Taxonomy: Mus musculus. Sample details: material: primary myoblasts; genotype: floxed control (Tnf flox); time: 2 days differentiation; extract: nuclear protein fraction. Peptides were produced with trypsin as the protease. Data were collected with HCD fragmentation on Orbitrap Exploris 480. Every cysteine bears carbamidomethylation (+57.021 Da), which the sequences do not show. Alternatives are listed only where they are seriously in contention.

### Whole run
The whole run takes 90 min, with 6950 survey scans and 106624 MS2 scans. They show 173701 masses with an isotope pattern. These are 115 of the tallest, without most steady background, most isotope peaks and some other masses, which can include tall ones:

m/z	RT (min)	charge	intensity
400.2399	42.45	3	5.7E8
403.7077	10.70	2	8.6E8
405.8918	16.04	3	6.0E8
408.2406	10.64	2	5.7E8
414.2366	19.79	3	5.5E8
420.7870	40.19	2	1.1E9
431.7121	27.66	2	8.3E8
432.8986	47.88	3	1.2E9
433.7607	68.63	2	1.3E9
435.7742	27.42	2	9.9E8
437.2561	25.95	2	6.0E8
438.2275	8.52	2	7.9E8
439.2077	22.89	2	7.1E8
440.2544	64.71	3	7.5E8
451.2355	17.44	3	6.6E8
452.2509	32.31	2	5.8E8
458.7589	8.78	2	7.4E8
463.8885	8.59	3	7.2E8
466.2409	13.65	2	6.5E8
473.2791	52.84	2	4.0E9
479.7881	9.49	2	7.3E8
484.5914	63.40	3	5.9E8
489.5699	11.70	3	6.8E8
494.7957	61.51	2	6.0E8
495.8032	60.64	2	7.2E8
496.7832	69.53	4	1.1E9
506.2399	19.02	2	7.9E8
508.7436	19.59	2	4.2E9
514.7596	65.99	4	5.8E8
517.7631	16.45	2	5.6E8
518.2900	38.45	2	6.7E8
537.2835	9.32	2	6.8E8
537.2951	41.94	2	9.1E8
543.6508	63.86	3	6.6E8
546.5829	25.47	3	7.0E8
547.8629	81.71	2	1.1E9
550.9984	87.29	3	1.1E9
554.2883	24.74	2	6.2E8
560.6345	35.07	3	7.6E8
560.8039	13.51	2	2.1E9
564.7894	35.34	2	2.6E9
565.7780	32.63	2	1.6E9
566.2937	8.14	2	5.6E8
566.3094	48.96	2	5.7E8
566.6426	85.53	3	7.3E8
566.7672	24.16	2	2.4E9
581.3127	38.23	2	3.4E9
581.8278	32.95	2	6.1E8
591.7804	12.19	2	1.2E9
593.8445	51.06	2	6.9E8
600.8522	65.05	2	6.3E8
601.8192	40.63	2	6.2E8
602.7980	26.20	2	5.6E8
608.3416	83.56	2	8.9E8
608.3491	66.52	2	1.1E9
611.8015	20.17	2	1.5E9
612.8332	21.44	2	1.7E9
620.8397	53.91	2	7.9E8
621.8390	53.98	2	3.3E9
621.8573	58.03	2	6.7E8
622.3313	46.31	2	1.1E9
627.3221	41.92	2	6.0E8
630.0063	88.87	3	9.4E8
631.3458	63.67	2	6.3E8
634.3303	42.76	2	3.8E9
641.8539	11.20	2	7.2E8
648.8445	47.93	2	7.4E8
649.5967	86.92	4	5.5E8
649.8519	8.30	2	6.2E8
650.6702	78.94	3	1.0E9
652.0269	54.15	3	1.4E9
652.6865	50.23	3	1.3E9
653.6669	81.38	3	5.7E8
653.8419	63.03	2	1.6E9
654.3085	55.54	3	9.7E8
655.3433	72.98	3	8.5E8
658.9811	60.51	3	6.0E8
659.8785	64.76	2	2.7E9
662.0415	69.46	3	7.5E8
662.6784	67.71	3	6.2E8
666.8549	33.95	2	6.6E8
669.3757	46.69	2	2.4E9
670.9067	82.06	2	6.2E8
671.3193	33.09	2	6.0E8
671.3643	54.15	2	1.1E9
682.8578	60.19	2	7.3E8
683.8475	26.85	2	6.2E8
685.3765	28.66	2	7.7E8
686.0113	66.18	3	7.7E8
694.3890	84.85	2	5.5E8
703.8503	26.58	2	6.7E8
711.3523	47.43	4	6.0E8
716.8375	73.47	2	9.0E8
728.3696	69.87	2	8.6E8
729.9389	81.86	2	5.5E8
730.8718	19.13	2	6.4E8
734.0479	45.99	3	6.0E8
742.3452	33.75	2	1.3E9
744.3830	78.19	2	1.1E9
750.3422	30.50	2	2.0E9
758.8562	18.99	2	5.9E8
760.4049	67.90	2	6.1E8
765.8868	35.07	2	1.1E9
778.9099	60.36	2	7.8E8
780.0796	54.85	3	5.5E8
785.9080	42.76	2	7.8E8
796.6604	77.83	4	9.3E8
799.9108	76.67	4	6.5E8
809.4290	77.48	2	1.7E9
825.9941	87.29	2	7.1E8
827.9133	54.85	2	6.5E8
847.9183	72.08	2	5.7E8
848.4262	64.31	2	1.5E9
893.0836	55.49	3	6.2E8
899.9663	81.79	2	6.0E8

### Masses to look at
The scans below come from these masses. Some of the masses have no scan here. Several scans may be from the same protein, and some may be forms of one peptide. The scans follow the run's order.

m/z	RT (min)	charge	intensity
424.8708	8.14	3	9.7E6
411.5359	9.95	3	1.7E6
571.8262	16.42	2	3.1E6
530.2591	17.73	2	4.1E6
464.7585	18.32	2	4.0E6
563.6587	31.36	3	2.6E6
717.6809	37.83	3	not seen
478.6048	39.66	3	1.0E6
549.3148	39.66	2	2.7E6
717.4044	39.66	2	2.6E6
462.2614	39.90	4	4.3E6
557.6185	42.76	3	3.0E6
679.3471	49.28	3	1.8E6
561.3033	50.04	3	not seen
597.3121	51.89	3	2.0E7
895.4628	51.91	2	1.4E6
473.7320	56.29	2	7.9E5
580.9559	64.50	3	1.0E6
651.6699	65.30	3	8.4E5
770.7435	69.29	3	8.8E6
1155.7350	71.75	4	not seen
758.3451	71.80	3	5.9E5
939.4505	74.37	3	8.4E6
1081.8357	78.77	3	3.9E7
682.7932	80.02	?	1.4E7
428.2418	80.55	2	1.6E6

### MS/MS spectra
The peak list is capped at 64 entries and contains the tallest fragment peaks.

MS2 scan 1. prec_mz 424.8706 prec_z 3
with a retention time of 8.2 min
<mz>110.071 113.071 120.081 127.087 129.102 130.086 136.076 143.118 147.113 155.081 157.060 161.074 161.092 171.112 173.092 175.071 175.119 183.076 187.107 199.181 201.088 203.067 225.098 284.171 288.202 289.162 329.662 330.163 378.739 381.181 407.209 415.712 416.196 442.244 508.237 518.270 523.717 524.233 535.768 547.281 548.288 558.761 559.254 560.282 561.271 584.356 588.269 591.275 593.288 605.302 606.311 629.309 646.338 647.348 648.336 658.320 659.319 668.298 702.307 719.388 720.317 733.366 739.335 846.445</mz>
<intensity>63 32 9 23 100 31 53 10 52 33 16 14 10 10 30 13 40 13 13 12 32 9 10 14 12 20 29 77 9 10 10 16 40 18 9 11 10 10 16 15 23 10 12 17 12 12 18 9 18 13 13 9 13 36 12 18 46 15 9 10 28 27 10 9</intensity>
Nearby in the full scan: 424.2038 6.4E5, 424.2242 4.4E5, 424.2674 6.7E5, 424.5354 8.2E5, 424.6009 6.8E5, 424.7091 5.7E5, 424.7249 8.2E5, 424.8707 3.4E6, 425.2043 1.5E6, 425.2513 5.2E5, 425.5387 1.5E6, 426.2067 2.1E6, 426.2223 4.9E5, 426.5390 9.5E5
Call: SDSHLGAYSAHK
Posterior probability: 99%
Protein: Zinc finger protein 638 (Znf638, Q61464)
Ions assigned: immonium H (110.071); y1-H2O (129.102); y1-NH3 (130.086); immonium Y (136.076); y1 (147.113); a2 (175.071); b2 (203.067); y2 (284.171); y6-NH3++ (330.163); y4 (442.244); y10++ (535.768); y5-NH3 (588.269); y11++ (593.288); y5 (605.302); y6-H2O (658.320); y6-NH3 (659.319); b7 (668.298); y7 (733.366); y8 (846.445)

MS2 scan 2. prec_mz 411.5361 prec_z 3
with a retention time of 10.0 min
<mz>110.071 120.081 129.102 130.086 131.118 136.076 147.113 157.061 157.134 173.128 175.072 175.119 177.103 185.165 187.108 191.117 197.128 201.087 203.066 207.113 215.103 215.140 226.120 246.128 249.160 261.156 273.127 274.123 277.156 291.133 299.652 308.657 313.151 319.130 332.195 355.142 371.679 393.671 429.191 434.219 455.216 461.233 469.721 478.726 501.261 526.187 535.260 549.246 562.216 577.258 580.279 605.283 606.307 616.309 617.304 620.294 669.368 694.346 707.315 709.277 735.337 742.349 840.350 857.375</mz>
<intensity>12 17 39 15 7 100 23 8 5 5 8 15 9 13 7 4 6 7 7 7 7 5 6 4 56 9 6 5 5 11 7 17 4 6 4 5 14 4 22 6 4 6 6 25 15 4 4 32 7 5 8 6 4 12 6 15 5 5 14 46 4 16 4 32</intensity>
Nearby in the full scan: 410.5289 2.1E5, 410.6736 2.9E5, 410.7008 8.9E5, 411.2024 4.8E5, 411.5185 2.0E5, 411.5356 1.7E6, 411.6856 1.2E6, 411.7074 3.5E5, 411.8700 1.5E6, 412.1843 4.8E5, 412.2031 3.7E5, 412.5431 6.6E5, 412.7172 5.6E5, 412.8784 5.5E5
Call: YIVN[+0.9840]GSHEANK
Posterior probability: 99%
Protein: Eukaryotic translation initiation factor 5 (Eif5, P59325)
Ions assigned: immonium H (110.071); y1-H2O (129.102); y1-NH3 (130.086); immonium Y (136.076); y1 (147.113); VN[+0.9840]-CO internal (187.108); EA internal (201.087); VN[+0.9840] internal (215.103); a2 (249.160); y2 (261.156); b2 (277.156); y5-NH3++ (291.133); y5++ (299.652); y3 (332.195); y7++ (371.679); y8++ (429.191); y4 (461.233); y9-H2O++ (469.721); y9++ (478.726); y5-H2O (580.279); y7 (742.349); y8-NH3 (840.350); y8 (857.375)

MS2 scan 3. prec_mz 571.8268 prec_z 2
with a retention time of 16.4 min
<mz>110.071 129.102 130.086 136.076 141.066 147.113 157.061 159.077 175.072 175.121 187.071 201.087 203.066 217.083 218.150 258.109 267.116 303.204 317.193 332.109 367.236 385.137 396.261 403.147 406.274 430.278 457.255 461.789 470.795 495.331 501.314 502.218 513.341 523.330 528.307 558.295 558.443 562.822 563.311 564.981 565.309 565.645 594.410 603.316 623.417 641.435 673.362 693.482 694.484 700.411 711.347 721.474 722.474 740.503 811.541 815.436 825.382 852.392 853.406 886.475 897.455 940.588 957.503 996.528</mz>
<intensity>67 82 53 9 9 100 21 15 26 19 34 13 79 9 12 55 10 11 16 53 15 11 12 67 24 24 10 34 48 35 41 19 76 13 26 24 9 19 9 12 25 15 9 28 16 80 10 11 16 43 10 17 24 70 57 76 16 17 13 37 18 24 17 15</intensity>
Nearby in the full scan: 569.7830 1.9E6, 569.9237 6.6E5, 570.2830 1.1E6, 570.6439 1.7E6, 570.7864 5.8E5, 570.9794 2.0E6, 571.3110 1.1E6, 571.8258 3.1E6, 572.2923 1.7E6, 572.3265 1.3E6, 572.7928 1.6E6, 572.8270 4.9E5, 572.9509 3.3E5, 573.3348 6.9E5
Call: SDEAVKPLGVK
Posterior probability: 99%
Protein: Fatty acid synthase (Fasn, P19096)
Ions assigned: y1-H2O (129.102); y1-NH3 (130.086); y1 (147.113); a2 (175.072); EA internal (201.087); b2 (203.066); y3 (303.204); b3 (332.109); PLGV internal (367.236); b4-H2O (385.137); AVKP internal (396.261); b4 (403.147); y8++ (406.274); y9-H2O++ (461.789); y9++ (470.795); b5 (502.218); y5 (513.341); y10++ (528.307); precursor-H2O++ (562.822); precursor-NH3++ (563.311); y6 (641.435); y7 (740.503); y8 (811.541); y9 (940.588); b10 (996.528)
Probable second peptide in the scan: ADAADQAALAAR, charge 2, m/z 572.29; its peaks: y1 (175.121); b2 (187.071); b3 (258.109); y3 (317.193); y4 (430.278); y5 (501.314); y7 (700.411); y8 (815.436); y9 (886.475)

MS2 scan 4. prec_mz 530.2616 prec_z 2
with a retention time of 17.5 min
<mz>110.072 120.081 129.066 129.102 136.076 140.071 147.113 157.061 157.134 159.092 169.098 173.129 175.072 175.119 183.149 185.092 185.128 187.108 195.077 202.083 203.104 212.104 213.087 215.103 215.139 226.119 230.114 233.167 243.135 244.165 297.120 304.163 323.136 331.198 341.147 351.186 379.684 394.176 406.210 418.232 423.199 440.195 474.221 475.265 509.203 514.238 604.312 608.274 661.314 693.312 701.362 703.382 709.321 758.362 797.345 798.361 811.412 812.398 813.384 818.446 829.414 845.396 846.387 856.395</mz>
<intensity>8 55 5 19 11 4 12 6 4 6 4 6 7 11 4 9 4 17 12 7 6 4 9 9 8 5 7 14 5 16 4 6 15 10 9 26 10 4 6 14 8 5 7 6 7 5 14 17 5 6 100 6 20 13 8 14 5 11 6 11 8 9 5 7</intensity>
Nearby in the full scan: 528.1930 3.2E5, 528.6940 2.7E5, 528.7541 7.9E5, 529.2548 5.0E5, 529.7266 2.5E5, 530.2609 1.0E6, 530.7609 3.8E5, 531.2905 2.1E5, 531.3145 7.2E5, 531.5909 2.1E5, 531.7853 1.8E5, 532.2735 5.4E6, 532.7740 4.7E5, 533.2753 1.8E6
Call: ETQPWSSPK
Posterior probability: 99%
Protein: Neurofibromin (Nf1, Q04690)
Ions assigned: y1-H2O (129.102); y1 (147.113); immonium W (159.092); a2 (203.104); b2-H2O (213.087); y2 (244.165); y3 (331.198); b3-H2O (341.147); y6++ (351.186); y7-H2O++ (406.210); y4 (418.232); y5 (604.312); y6 (701.362); y7-H2O (811.412); y7-NH3 (812.398); y7 (829.414)

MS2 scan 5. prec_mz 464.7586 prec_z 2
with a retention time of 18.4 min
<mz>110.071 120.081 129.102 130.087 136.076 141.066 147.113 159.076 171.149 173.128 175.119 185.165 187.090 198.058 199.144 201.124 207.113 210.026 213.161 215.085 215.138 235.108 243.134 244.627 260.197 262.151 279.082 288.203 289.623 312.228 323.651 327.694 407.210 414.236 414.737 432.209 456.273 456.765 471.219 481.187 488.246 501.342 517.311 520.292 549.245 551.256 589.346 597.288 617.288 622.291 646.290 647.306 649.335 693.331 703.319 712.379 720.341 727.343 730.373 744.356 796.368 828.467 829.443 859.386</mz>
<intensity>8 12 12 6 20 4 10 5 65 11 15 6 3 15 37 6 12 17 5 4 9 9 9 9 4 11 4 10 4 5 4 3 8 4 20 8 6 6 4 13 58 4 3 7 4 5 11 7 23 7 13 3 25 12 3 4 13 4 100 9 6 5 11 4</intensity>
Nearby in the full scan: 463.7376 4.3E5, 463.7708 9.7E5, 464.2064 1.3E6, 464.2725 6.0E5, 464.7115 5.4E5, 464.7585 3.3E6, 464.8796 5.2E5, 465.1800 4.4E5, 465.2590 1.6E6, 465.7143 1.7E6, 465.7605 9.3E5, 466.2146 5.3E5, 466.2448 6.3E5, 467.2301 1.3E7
Call: VVLEPESR
Posterior probability: 99%
Protein: RNA-binding protein 27 (Rbm27, Q5SFM8)
Ions assigned: a2 (171.149); y1 (175.119); VL-CO internal (185.165); b2 (199.144); VL internal (213.161); LE-CO internal (215.138); LE internal (243.134); y4++ (244.627); y2 (262.151); b3 (312.228); y4-NH3 (471.219); y4 (488.246); y5 (617.288); y6 (730.373); y7 (829.443)
Probable second peptide in the scan: MM[+15.9949]EIMTR, charge 2, m/z 464.21; its peaks: b2 (279.082); y3 (407.210); y4 (520.292); y5 (649.335); y6 (796.368)

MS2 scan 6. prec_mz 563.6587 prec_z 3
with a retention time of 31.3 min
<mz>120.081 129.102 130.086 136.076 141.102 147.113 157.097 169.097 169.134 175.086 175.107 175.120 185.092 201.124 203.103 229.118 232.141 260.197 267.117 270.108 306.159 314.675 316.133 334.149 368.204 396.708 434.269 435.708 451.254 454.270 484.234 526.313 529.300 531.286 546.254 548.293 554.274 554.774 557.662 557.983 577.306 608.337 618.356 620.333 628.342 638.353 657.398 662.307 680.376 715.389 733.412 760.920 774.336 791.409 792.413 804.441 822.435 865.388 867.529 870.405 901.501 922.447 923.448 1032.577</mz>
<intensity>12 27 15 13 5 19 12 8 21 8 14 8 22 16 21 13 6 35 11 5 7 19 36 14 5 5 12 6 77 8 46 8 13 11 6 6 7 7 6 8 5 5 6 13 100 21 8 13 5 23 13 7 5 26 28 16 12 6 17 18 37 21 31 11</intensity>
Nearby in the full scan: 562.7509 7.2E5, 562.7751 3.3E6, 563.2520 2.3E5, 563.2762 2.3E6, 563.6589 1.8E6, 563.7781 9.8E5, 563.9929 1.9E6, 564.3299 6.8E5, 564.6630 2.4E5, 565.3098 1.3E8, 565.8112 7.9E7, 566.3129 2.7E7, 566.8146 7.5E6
Call: KEALKISPSPELNLK plus a sodium ion in place of a proton (+21.982 Da), site not determined
Posterior probability: 40%
Protein: Zinc finger protein 638 (Znf638, Q61464), if the peptide is right
Ions assigned: y1-H2O (129.102); y1-NH3 (130.086); y1 (147.113); y2 (260.197); y6++ (368.204); b8++ (434.269); b10++ (526.313); precursor-NH3+++ (557.983); y5-H2O (620.333); y5 (638.353); b13++ (715.389); y7 (822.435); b8 (867.529)

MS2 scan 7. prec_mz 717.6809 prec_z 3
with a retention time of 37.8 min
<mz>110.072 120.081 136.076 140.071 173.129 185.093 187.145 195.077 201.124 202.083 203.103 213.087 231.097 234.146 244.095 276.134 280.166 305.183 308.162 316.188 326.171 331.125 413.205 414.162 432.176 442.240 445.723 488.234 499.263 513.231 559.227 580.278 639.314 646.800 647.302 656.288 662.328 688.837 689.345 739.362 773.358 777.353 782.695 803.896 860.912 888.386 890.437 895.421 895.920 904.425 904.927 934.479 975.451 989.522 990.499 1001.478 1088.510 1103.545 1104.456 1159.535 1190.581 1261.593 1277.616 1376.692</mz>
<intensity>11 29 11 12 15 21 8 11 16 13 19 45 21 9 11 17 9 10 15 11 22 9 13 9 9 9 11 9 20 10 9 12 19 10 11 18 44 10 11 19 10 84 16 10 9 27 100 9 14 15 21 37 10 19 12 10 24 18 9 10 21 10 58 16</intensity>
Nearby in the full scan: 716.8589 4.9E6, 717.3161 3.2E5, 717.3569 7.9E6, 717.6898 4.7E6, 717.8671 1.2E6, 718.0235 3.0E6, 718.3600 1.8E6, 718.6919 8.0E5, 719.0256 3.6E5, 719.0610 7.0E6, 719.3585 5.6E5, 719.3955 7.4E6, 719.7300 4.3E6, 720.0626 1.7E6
Call: ETLSNETVSSNVIDYGHASK
Posterior probability: 99%
Protein: Zinc finger protein 638 (Znf638, Q61464)
Ions assigned: immonium H (110.072); immonium Y (136.076); LS-CO internal (173.129); LS internal (201.124); SN internal (202.083); a2 (203.103); b2-H2O (213.087); b2 (231.097); y2 (234.146); NE internal (244.095); y3 (305.183); a3 (316.188); b3-H2O (326.171); SNE internal (331.125); b4-H2O (413.205); SNET internal (432.176); y4 (442.240); y8++ (445.723); y5 (499.263); y12++ (639.314); b6-H2O (656.288); y6 (662.328); y13++ (688.837); y13++ 13C (689.345); y14++ (739.362); y7 (777.353); y15++ (803.896); y16++ (860.912); y8 (890.437); y17-H2O++ (895.421); y17-NH3++ (895.920); y17++ (904.425); y17++ 13C (904.927); y9 (989.522); y10 (1103.545); y11 (1190.581); b12 (1261.593); y12 (1277.616); y13 (1376.692)

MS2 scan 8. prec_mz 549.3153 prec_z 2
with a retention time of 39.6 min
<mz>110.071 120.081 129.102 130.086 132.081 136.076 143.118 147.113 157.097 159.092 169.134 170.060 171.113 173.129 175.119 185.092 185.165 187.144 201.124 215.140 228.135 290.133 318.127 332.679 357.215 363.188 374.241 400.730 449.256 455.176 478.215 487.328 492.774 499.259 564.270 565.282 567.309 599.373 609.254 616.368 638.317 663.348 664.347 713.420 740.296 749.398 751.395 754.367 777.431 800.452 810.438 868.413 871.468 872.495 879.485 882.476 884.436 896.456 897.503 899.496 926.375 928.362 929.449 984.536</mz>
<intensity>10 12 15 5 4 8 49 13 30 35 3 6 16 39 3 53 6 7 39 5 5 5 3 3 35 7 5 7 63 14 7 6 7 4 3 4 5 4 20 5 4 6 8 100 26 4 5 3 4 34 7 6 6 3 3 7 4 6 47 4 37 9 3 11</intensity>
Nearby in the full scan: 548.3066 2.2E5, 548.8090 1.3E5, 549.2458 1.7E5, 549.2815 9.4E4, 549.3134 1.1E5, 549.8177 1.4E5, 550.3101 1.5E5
Call: ISPSPELNLK
Posterior probability: 99%
Protein: Zinc finger protein 638 (Znf638, Q61464)
Ions assigned: y1-H2O (129.102); y1-NH3 (130.086); y1 (147.113); SP-CO internal (157.097); a2 (173.129); SP internal (185.092); b2 (201.124); LN internal (228.135); y6++ (357.215); y3 (374.241); y7++ (400.730); y8++ (449.256); y4 (487.328); y9++ (492.774); y5 (616.368); PSPELN internal (638.317); y6 (713.420); y7 (800.452); y8 (897.503); y9 (984.536)

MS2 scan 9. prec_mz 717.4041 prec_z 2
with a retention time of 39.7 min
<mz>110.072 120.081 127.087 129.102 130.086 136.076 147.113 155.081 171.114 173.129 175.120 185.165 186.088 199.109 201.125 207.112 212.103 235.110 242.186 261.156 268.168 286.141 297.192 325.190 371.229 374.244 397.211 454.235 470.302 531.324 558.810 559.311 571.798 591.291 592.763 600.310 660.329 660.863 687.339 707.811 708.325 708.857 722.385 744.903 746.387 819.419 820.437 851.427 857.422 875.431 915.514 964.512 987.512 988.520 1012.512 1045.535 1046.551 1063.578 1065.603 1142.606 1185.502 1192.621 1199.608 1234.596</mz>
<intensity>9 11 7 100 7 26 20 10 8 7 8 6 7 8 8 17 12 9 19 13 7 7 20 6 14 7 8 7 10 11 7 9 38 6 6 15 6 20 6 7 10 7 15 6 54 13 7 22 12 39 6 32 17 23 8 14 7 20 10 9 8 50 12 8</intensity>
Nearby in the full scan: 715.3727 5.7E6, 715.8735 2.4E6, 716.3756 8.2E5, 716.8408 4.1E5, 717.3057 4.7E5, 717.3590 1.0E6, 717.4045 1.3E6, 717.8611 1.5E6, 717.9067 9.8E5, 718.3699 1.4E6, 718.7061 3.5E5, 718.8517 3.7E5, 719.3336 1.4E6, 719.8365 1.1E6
Call: LKEVLEYNALGGK
Posterior probability: 99%
Protein: Farnesyl pyrophosphate synthase (Fdps, Q920E5)
Ions assigned: y1-H2O (129.102); y1-NH3 (130.086); immonium Y (136.076); y1 (147.113); b2 (242.186); y3 (261.156); b3 (371.229); y4 (374.244); b4 (470.302); y12++ (660.863); y7 (722.385); y8 (851.427); y9 (964.512); y10-NH3 (1046.551); y10 (1063.578); y11 (1192.621)

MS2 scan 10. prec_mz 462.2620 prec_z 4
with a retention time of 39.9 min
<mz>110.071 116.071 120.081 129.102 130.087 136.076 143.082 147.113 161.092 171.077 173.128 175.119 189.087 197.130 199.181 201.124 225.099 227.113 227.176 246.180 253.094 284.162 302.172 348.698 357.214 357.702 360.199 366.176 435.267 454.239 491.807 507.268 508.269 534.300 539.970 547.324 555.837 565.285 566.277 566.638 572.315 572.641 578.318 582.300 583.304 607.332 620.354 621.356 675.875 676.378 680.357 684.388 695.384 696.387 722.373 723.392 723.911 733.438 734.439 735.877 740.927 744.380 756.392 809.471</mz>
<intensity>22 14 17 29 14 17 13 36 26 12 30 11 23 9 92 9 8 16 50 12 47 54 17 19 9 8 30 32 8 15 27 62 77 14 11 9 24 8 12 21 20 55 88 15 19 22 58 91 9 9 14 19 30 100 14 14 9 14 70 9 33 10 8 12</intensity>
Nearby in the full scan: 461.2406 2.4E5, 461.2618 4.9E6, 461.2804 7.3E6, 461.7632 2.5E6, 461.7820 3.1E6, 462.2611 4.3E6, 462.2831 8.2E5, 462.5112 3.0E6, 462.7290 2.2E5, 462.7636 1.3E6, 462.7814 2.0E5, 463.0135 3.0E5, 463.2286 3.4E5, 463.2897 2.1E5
Call: IDHLQEQLRPLEQVK
Posterior probability: 99%
Protein: Calcium uniporter regulatory subunit MCUb, mitochondrial (Mcub, Q810S1)
Ions assigned: immonium H (110.071); y1-H2O (129.102); y1-NH3 (130.087); y1 (147.113); a2 (201.124); y2 (246.180); y6-NH3++ (348.698); y6++ (357.214); b3 (366.176); y7++ (435.267); y8++ (491.807); y13+++ (539.970); y9-NH3++ (547.324); y9++ (555.837); y14+++ (578.318); y10++ (620.354); y11-NH3++ (675.875); y11-NH3++ 13C (676.378); y11++ (684.388); y6-NH3 (696.387); y12++ (740.927); y13++ (809.471)
Probable second peptide in the scan: STLLFGQR, charge 2, m/z 461.26; its peaks: y1 (175.119); b2 (189.087); b3 (302.172); y3 (360.199); y4 (507.268); y6 (733.438)

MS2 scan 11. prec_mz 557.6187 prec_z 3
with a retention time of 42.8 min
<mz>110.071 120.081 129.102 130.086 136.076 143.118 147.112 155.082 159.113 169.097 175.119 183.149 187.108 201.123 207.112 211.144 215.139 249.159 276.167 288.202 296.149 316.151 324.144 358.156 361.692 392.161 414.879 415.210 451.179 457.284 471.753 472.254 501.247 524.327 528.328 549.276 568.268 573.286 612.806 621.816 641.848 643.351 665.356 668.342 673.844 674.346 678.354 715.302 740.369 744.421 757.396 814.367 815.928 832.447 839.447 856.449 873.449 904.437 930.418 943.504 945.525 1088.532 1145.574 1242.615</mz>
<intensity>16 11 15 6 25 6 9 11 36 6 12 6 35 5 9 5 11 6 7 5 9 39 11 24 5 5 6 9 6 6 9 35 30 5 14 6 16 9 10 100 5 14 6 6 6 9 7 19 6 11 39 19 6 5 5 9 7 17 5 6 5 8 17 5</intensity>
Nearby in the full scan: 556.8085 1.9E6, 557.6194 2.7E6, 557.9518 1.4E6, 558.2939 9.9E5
Call: HWPFM[+15.9949]VVNDAGRPK picked at isotope +1
Posterior probability: 90%
Protein: Heat shock cognate 71 kDa protein (Hspa8, P63017)
Ions assigned: immonium H (110.071); immonium F (120.081); y1-H2O (129.102); y1-NH3 (130.086); y1 (147.112); a2 (296.149); b2 (324.144); b5++ (358.156); PFM[+15.9949] internal (392.161); y4 (457.284); y5 (528.328); b4 (568.268); y12-CH4SO++ (641.848); y6 (643.351); y12++ (673.844); y12++ 13C (674.346); b5 (715.302); y7-NH3 (740.369); y7 (757.396); b6 (814.367); y8-NH3 (839.447); y8 (856.449)

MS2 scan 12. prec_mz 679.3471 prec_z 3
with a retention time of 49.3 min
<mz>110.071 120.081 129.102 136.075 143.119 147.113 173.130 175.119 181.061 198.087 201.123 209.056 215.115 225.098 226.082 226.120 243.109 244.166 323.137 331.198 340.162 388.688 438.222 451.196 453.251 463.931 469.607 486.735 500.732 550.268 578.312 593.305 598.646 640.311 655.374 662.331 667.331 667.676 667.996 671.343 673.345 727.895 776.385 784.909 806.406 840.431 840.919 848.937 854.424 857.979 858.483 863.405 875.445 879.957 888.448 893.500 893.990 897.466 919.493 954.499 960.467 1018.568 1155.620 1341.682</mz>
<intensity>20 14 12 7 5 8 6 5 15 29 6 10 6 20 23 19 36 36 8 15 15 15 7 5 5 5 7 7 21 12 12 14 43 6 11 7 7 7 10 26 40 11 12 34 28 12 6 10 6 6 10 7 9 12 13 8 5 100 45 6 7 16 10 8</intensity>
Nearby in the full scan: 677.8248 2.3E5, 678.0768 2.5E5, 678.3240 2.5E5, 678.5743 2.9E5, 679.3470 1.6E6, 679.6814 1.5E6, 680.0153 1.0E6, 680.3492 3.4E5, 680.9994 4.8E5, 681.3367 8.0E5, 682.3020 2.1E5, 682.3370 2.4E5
Call: QNPQNIGEHVLTCTLSPK
Posterior probability: 99%
Protein: Zinc finger protein 638 (Znf638, Q61464)
Ions assigned: immonium H (110.071); y1-H2O (129.102); y1 (147.113); LS-CO internal (173.130); LS internal (201.123); a2 (215.115); b2-H2O (225.098); b2-NH3 (226.082); PQ internal (226.120); b2 (243.109); y2 (244.166); b3-NH3 (323.137); y3 (331.198); b3 (340.162); b4-NH3 (451.196); b9-H2O++ (500.732); b10-H2O++ (550.268); y10++ (578.312); y16+++ (598.646); y12++ (671.343); precursor-H2O+++ (673.345); y13++ (727.895); y14++ (784.909); y7 (806.406); y15-NH3++ (840.431); y15++ (848.937); b8-H2O (863.405); y16++ (897.466); y8 (919.493); y9 (1018.568); y10 (1155.620); y12 (1341.682)

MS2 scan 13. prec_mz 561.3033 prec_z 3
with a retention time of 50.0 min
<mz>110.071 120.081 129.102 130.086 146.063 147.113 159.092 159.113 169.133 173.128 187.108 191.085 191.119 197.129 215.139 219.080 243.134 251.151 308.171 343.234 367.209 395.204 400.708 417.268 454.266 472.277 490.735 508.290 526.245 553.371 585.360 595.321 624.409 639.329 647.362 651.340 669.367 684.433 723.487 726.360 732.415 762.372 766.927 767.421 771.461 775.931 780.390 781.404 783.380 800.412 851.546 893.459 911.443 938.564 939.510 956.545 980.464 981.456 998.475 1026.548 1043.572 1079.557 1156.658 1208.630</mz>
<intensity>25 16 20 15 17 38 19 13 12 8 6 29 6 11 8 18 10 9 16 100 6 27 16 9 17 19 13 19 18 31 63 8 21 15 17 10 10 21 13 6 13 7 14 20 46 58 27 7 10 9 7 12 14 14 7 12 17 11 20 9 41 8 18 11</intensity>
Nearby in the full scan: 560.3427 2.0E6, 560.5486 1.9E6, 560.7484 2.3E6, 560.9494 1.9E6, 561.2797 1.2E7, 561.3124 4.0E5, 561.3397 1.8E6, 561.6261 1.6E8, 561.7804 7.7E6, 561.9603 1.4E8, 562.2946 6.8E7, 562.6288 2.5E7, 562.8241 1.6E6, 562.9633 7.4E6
Call: MSGLHISGQSVLEPVK
Posterior probability: 99%
Protein: Zinc finger protein 638 (Znf638, Q61464)
Ions assigned: immonium H (110.071); y1-H2O (129.102); y1-NH3 (130.086); y1 (147.113); SV-CO internal (159.113); PV-CO internal (169.133); SV internal (187.108); a2 (191.085); PV internal (197.129); LE-CO internal (215.139); b2 (219.080); LE internal (243.134); LH internal (251.151); GLH internal (308.171); y3 (343.234); SGLH internal (395.204); y4-H2O (454.266); y4 (472.277); b10-H2O++ (490.735); b5 (526.245); y5 (585.360); b6 (639.329); y12++ (647.362); y6 (684.433); b7 (726.360); y14++ (732.415); y15-H2O++ (766.927); y15-NH3++ (767.421); y7 (771.461); y15++ (775.931); b8 (783.380); b9 (911.443); y9-NH3 (939.510); y9 (956.545); b10-H2O (980.464); b10-NH3 (981.456); b10 (998.475); y10-NH3 (1026.548); y10 (1043.572); y11 (1156.658)

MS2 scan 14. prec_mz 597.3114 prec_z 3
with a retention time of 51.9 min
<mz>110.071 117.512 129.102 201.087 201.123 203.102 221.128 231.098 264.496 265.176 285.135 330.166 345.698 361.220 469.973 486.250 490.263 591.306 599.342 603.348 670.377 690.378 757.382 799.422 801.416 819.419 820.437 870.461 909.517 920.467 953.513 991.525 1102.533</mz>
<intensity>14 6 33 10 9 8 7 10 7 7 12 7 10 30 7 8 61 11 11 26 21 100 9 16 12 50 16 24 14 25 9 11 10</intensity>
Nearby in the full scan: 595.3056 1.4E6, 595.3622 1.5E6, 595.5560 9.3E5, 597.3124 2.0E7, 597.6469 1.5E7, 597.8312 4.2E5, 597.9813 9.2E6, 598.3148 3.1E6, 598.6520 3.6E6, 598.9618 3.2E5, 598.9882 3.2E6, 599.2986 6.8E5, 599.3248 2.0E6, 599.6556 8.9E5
Call: LKEDLAEATESLESVR
Posterior probability: 99%
Protein: Calcium uniporter regulatory subunit MCUb, mitochondrial (Mcub, Q810S1)
Ions assigned: AE internal (201.087); SL internal (201.123); TE-CO internal (203.102); TE internal (231.098); ESL internal (330.166); y6++ (345.698); y3 (361.220); b4 (486.250); y4 (490.263); precursor-H2O+++ (591.306); b5 (599.342); y5 (603.348); b6 (670.377); y6 (690.378); b7 (799.422); y7-H2O (801.416); y7 (819.419); b8 (870.461); y8 (920.467); y10-H2O (1102.533)

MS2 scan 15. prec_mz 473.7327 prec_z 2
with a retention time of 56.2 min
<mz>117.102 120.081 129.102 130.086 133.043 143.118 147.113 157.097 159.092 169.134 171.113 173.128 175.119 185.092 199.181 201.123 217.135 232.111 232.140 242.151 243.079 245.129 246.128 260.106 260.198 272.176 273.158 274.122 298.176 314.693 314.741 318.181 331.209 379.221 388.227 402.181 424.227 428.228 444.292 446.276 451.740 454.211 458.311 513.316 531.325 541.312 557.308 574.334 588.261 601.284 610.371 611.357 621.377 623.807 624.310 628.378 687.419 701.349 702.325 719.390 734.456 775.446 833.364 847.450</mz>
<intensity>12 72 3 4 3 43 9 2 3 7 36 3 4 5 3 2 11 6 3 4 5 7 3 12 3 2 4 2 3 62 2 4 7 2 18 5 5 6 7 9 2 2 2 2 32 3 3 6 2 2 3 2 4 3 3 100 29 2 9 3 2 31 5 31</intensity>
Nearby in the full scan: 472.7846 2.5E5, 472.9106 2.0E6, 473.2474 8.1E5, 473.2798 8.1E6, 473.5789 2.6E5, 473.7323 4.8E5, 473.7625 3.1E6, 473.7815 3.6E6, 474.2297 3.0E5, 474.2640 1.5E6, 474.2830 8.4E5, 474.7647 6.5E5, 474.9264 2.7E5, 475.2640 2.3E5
Call: IMTFCFK
Posterior probability: 99%
Protein: Neurofibromin (Nf1, Q04690)
Ions assigned: immonium F (120.081); y1-H2O (129.102); y1-NH3 (130.086); immonium C(cam) (133.043); y1 (147.113); a2 (217.135); b2 (245.129); a3 (318.181); y3 (454.211); y4 (601.284); y5 (702.325); y6 (833.364)

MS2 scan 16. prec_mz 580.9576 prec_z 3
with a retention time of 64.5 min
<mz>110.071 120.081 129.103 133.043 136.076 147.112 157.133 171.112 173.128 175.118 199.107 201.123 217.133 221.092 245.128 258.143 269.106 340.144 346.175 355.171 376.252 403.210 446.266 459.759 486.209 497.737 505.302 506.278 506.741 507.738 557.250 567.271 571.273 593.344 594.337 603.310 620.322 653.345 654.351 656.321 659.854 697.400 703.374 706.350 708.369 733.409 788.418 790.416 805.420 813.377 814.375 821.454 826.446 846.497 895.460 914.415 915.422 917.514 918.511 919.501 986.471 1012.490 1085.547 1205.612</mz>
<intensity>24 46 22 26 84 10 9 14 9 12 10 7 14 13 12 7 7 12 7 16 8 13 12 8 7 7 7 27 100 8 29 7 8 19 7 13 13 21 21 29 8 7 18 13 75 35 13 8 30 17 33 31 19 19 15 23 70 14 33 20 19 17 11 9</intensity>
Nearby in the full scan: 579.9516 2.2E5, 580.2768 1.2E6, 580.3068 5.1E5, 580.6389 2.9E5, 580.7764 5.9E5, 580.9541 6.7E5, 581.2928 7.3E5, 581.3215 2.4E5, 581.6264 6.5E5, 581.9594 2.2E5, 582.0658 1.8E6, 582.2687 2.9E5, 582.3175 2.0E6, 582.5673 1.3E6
Call: YLLHGLECVVAMHQA
Posterior probability: 99%
Protein: Eukaryotic translation initiation factor 5 (Eif5, P59325)
Ions assigned: immonium H (110.071); immonium C(cam) (133.043); immonium Y (136.076); AMH internal (340.144); y3 (355.171); y4 (486.209); y5 (557.250); y6 (656.321); b6 (697.400); b7 (826.446); y8 (915.422); b8 (986.471); b9 (1085.547)

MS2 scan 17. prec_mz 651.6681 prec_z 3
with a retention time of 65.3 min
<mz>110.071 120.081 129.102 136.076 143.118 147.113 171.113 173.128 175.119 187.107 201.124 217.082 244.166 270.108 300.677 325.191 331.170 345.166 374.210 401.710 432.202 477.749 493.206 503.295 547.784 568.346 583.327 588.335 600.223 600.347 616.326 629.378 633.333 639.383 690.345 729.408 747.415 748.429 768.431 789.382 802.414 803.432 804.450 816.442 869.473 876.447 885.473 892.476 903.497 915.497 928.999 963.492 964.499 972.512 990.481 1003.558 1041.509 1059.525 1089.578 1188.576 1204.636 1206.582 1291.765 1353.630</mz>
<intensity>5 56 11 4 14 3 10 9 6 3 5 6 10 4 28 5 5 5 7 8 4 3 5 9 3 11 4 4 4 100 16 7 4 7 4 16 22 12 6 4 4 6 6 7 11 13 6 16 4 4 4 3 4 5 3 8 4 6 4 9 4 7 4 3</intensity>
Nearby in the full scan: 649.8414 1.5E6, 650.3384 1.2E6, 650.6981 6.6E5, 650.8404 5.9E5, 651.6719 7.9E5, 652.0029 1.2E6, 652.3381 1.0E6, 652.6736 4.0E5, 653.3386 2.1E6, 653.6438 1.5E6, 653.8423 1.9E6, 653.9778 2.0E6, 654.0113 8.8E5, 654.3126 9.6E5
Call: FFHAIISSSSEFPSQLR
Posterior probability: 99%
Protein: Neurofibromin (Nf1, Q04690)
Ions assigned: immonium H (110.071); immonium F (120.081); IS-CO internal (173.128); y1 (175.119); IS internal (201.124); SE internal (217.082); y5++ (300.677); y6++ (374.210); b3 (432.202); y4 (503.295); y5-NH3 (583.327); y5 (600.347); b5 (616.326); b6 (729.408); y6 (747.415); b7 (816.442); b8-H2O (885.473); y8 (963.492); y8 13C (964.499); b10-H2O (1059.525); b11-H2O (1188.576); b11 (1206.582)

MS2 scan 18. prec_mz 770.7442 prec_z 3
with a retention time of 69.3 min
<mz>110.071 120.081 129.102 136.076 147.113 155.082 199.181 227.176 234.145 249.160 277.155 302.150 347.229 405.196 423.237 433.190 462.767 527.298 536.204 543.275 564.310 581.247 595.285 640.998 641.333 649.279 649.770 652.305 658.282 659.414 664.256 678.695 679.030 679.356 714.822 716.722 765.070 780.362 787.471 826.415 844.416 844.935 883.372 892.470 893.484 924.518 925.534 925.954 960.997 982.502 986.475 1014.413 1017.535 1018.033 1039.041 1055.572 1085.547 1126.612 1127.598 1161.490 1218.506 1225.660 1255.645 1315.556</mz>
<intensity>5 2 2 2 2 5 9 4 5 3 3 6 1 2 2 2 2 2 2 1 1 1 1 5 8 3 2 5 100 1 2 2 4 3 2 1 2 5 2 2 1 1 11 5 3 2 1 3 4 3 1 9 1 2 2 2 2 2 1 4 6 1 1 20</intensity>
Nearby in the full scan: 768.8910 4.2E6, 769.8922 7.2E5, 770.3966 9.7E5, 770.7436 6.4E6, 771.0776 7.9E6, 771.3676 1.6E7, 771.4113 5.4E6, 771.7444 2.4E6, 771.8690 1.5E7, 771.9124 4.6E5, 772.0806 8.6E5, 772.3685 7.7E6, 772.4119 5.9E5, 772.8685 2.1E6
Against scan 16, this peptide measures about 569.36 Da heavier. Shared peaks include that scan's b8 and b9. Moved by the same mass: that scan's y3 to 924.518 (y8 here), y4 to 1055.572 (y9 here), y5 to 1126.612 (y10 here), y6 to 1225.660 (y11 here).
Call: YLLHGLECVVAMHQAQLISK
Posterior probability: 99%
Protein: Eukaryotic translation initiation factor 5 (Eif5, P59325)
Ions assigned: immonium H (110.071); y1-H2O (129.102); immonium Y (136.076); y1 (147.113); y2 (234.145); a2 (249.160); b2 (277.155); y3 (347.229); y8++ (462.767); b4 (527.298); b9++ (543.275); y17+++ (640.998); y17+++ 13C (641.333); y6 (659.414); y18+++ (678.695); y18+++ 13C (679.030); precursor-NH3+++ (765.070); y7 (787.471); b14++ (826.415); y16++ (892.470); y8 (924.518); b16++ (925.954); y17++ (960.997); b17++ (982.502); b8 (986.475); y18++ (1017.535); y18++ 13C (1018.033); b18++ (1039.041); y9 (1055.572); b9 (1085.547); y10 (1126.612); y11 (1225.660); b11 (1255.645)

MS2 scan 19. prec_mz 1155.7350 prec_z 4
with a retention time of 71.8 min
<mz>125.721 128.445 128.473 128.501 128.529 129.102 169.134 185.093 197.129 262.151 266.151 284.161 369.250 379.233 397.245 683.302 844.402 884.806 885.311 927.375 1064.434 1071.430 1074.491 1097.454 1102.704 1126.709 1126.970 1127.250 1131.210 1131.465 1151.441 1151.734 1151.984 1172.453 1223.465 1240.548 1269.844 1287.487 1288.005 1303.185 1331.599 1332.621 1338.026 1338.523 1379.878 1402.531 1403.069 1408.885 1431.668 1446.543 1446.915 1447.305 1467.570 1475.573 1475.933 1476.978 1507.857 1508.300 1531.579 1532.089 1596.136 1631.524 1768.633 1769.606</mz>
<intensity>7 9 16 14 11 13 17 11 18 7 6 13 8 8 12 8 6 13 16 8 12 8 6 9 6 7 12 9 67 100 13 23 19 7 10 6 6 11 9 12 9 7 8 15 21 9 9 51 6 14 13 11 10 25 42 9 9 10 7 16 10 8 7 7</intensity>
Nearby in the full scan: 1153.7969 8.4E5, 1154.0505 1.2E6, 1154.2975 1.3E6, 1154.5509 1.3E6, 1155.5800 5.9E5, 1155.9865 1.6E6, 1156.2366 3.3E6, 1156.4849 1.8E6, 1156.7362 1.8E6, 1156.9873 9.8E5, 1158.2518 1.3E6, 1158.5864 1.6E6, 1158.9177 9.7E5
Call: VPSISTETEEEEVKEEETETSDLFLHDDDDEDEDEYESR
Posterior probability: 90%
Protein: RNA-binding protein 27 (Rbm27, Q5SFM8)
Ions assigned: a2 (169.134); b2 (197.129); y2 (262.151); b3-H2O (266.151); b3 (284.161); a4 (369.250); b4-H2O (379.233); b4 (397.245); y5 (683.302); b15++ (844.402); y14++ (884.806); y14++ 13C (885.311); y7 (927.375); y17++ (1071.430); y19++ (1172.453); y21++ (1287.487); b12 (1331.599); y22++ (1338.026); y22++ 13C (1338.523); y23++ (1402.531); y25++ (1531.579); y25++ 13C (1532.089); y13 (1631.524); y14 (1768.633)

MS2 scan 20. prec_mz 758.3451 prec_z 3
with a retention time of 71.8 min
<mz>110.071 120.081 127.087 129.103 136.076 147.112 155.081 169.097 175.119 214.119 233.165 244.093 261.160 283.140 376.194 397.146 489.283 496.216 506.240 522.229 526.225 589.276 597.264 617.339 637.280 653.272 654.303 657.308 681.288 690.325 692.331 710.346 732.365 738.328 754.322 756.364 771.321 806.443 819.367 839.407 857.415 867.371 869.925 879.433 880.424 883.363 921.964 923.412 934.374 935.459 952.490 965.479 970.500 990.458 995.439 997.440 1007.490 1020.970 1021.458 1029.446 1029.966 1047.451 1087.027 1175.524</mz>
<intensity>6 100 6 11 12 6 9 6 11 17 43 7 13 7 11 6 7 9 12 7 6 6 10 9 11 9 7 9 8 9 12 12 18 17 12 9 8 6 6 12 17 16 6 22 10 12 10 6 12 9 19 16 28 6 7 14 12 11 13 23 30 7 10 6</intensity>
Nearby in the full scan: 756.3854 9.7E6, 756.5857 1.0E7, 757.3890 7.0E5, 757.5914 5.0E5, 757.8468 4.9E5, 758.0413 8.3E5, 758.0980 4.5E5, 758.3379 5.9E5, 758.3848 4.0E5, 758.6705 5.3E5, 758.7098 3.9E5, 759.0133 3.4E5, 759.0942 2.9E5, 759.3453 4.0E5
Call: GPLN[+0.9840]GDTDYFGQQFDQLSNR
Posterior probability: 90%
Protein: Disabled homolog 2 (Dab2, P98078)
Ions assigned: immonium F (120.081); a2 (127.087); immonium Y (136.076); b2 (155.081); y1 (175.119); y3 (376.194); y4 (489.283); YFGQ internal (496.216); y5 (617.339); y6 (732.365); b8 (771.321); y7 (879.433); b9 (934.374); y8-NH3 (990.458); y8 (1007.490)

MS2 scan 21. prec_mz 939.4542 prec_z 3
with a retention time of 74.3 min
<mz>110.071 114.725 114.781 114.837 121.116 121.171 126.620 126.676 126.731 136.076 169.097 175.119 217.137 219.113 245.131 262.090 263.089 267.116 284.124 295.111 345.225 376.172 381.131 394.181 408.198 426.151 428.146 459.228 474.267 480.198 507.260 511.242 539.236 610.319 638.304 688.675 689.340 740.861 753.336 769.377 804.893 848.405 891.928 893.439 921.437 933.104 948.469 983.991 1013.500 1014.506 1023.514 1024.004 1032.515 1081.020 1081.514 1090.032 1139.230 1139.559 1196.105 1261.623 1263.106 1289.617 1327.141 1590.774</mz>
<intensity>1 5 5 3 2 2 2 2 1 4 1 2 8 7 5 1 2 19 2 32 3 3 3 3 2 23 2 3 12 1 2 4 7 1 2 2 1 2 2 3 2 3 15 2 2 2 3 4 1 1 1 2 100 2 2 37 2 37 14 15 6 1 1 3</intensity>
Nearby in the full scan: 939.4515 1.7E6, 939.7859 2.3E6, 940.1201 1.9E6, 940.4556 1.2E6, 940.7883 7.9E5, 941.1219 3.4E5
Call: YMMIVDPAISSAGPAGSYRPYDEGLR
Posterior probability: 99%
Protein: Lysosomal alpha-glucosidase (Gaa, P70699)
Ions assigned: immonium Y (136.076); PA internal (169.097); y1 (175.119); MI-CO internal (217.137); MI internal (245.131); MM internal (263.089); a2 (267.116); DPA internal (284.124); b2 (295.111); y3 (345.225); MMI internal (376.172); b3 (426.151); MIVD internal (459.228); y4 (474.267); a4 (511.242); b4 (539.236); b5 (638.304); y13++ (740.861); b6 (753.336); y14++ (769.377); y15++ (804.893); y16++ (848.405); y17++ (891.928); b8 (921.437); y18++ (948.469); y19++ (983.991); y20-H2O++ (1023.514); b20-H2O++ (1024.004); y20++ (1032.515); y21-H2O++ (1081.020); y21-NH3++ (1081.514); y21++ (1090.032); y22++ (1139.559); y23++ (1196.105); y24++ (1261.623); y25++ (1327.141); y15-H2O (1590.774)

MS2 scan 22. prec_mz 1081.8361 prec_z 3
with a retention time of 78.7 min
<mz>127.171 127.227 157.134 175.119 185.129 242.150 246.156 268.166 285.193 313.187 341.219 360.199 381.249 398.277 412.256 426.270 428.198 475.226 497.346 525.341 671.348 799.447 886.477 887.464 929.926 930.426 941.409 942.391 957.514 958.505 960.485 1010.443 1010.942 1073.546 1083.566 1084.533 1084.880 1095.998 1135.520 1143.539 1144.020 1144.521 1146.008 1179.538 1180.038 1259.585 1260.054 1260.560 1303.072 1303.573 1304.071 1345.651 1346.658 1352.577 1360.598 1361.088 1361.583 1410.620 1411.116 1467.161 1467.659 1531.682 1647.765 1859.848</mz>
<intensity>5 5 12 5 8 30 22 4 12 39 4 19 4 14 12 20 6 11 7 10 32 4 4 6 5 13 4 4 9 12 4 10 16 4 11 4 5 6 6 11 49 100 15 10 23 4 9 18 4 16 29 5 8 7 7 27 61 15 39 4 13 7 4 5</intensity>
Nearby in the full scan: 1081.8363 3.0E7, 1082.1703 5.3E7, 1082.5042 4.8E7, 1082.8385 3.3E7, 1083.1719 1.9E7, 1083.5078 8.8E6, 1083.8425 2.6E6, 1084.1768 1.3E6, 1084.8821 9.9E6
Call: no confident match

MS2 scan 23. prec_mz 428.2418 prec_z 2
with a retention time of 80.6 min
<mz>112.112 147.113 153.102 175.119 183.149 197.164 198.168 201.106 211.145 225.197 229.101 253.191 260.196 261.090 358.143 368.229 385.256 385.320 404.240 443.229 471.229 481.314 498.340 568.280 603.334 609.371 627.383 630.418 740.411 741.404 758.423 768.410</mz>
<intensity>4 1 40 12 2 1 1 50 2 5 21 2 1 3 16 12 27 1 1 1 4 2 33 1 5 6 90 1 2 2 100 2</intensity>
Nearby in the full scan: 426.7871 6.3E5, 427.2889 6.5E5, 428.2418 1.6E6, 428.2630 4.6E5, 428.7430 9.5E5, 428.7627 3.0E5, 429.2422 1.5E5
Call: [+42.0106]-MSPLPLR
Posterior probability: 99%
Protein: Histone deacetylase complex subunit SAP25 (Sap25, Q1EHW4)
Ions assigned: y1 (175.119); b2 (261.090); b3 (358.143); y3-NH3 (368.229); y3 (385.256); b4 (471.229); y4-NH3 (481.314); y4 (498.340); b5 (568.280)

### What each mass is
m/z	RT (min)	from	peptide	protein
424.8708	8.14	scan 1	SDSHLGAYSAHK	Znf638
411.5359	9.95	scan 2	YIVN[+0.9840]GSHEANK	Eif5
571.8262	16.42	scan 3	SDEAVKPLGVK	Fasn
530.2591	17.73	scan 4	ETQPWSSPK	Nf1
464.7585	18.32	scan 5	VVLEPESR	Rbm27
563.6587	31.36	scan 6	KEALKISPSPELNLK + a sodium ion in place of a proton (+21.982 Da) (site open) (only a guess)	Znf638, if the peptide is right
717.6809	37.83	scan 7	ETLSNETVSSNVIDYGHASK	Znf638
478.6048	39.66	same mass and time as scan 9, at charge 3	LKEVLEYNALGGK	Fdps
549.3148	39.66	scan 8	ISPSPELNLK	Znf638
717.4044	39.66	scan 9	LKEVLEYNALGGK	Fdps
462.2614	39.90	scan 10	IDHLQEQLRPLEQVK	Mcub
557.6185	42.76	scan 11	HWPFM[+15.9949]VVNDAGRPK picked at isotope +1	Hspa8
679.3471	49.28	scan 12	QNPQNIGEHVLTCTLSPK	Znf638
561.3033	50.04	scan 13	MSGLHISGQSVLEPVK	Znf638
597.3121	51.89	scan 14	LKEDLAEATESLESVR	Mcub
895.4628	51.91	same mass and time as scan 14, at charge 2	LKEDLAEATESLESVR	Mcub
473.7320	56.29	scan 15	IMTFCFK	Nf1
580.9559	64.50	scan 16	YLLHGLECVVAMHQA	Eif5
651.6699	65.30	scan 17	FFHAIISSSSEFPSQLR	Nf1
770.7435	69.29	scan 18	YLLHGLECVVAMHQAQLISK	Eif5
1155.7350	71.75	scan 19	VPSISTETEEEEVKEEETETSDLFLHDDDDEDEDEYESR	Rbm27
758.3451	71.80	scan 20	GPLN[+0.9840]GDTDYFGQQFDQLSNR	Dab2
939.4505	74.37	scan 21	YMMIVDPAISSAGPAGSYRPYDEGLR	Gaa
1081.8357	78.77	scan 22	no label	-
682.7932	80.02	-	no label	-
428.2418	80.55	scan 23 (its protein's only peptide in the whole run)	[+42.0106]-MSPLPLR	Sap25 (rests on one peptide)

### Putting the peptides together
- Scans 1, 7, 8, 12 and 13: 5 peptides of Zinc finger protein 638 (Znf638, Q61464). These scans cover residues 197-216, 292-307, 629-640, 1062-1079 and 1568-1577 of its 1960 residues. Scan 6 may belong here too.
- Scans 2, 16 and 18: 3 peptides of Eukaryotic translation initiation factor 5 (Eif5, P59325). These scans cover residues 74-84 and 311-330 of its 429 residues.
- Scans 4, 15 and 17: 3 peptides of Neurofibromin (Nf1, Q04690). These scans cover residues 1286-1292, 1348-1364 and 2492-2500 of its 2841 residues.
- Scans 5 and 19: 2 peptides of RNA-binding protein 27 (Rbm27, Q5SFM8). These scans cover residues 554-561 and 1018-1056 of its 1060 residues.
- Scans 10 and 14: 2 peptides of Calcium uniporter regulatory subunit MCUb, mitochondrial (Mcub, Q810S1). These scans cover residues 201-215 and 314-329 of its 345 residues.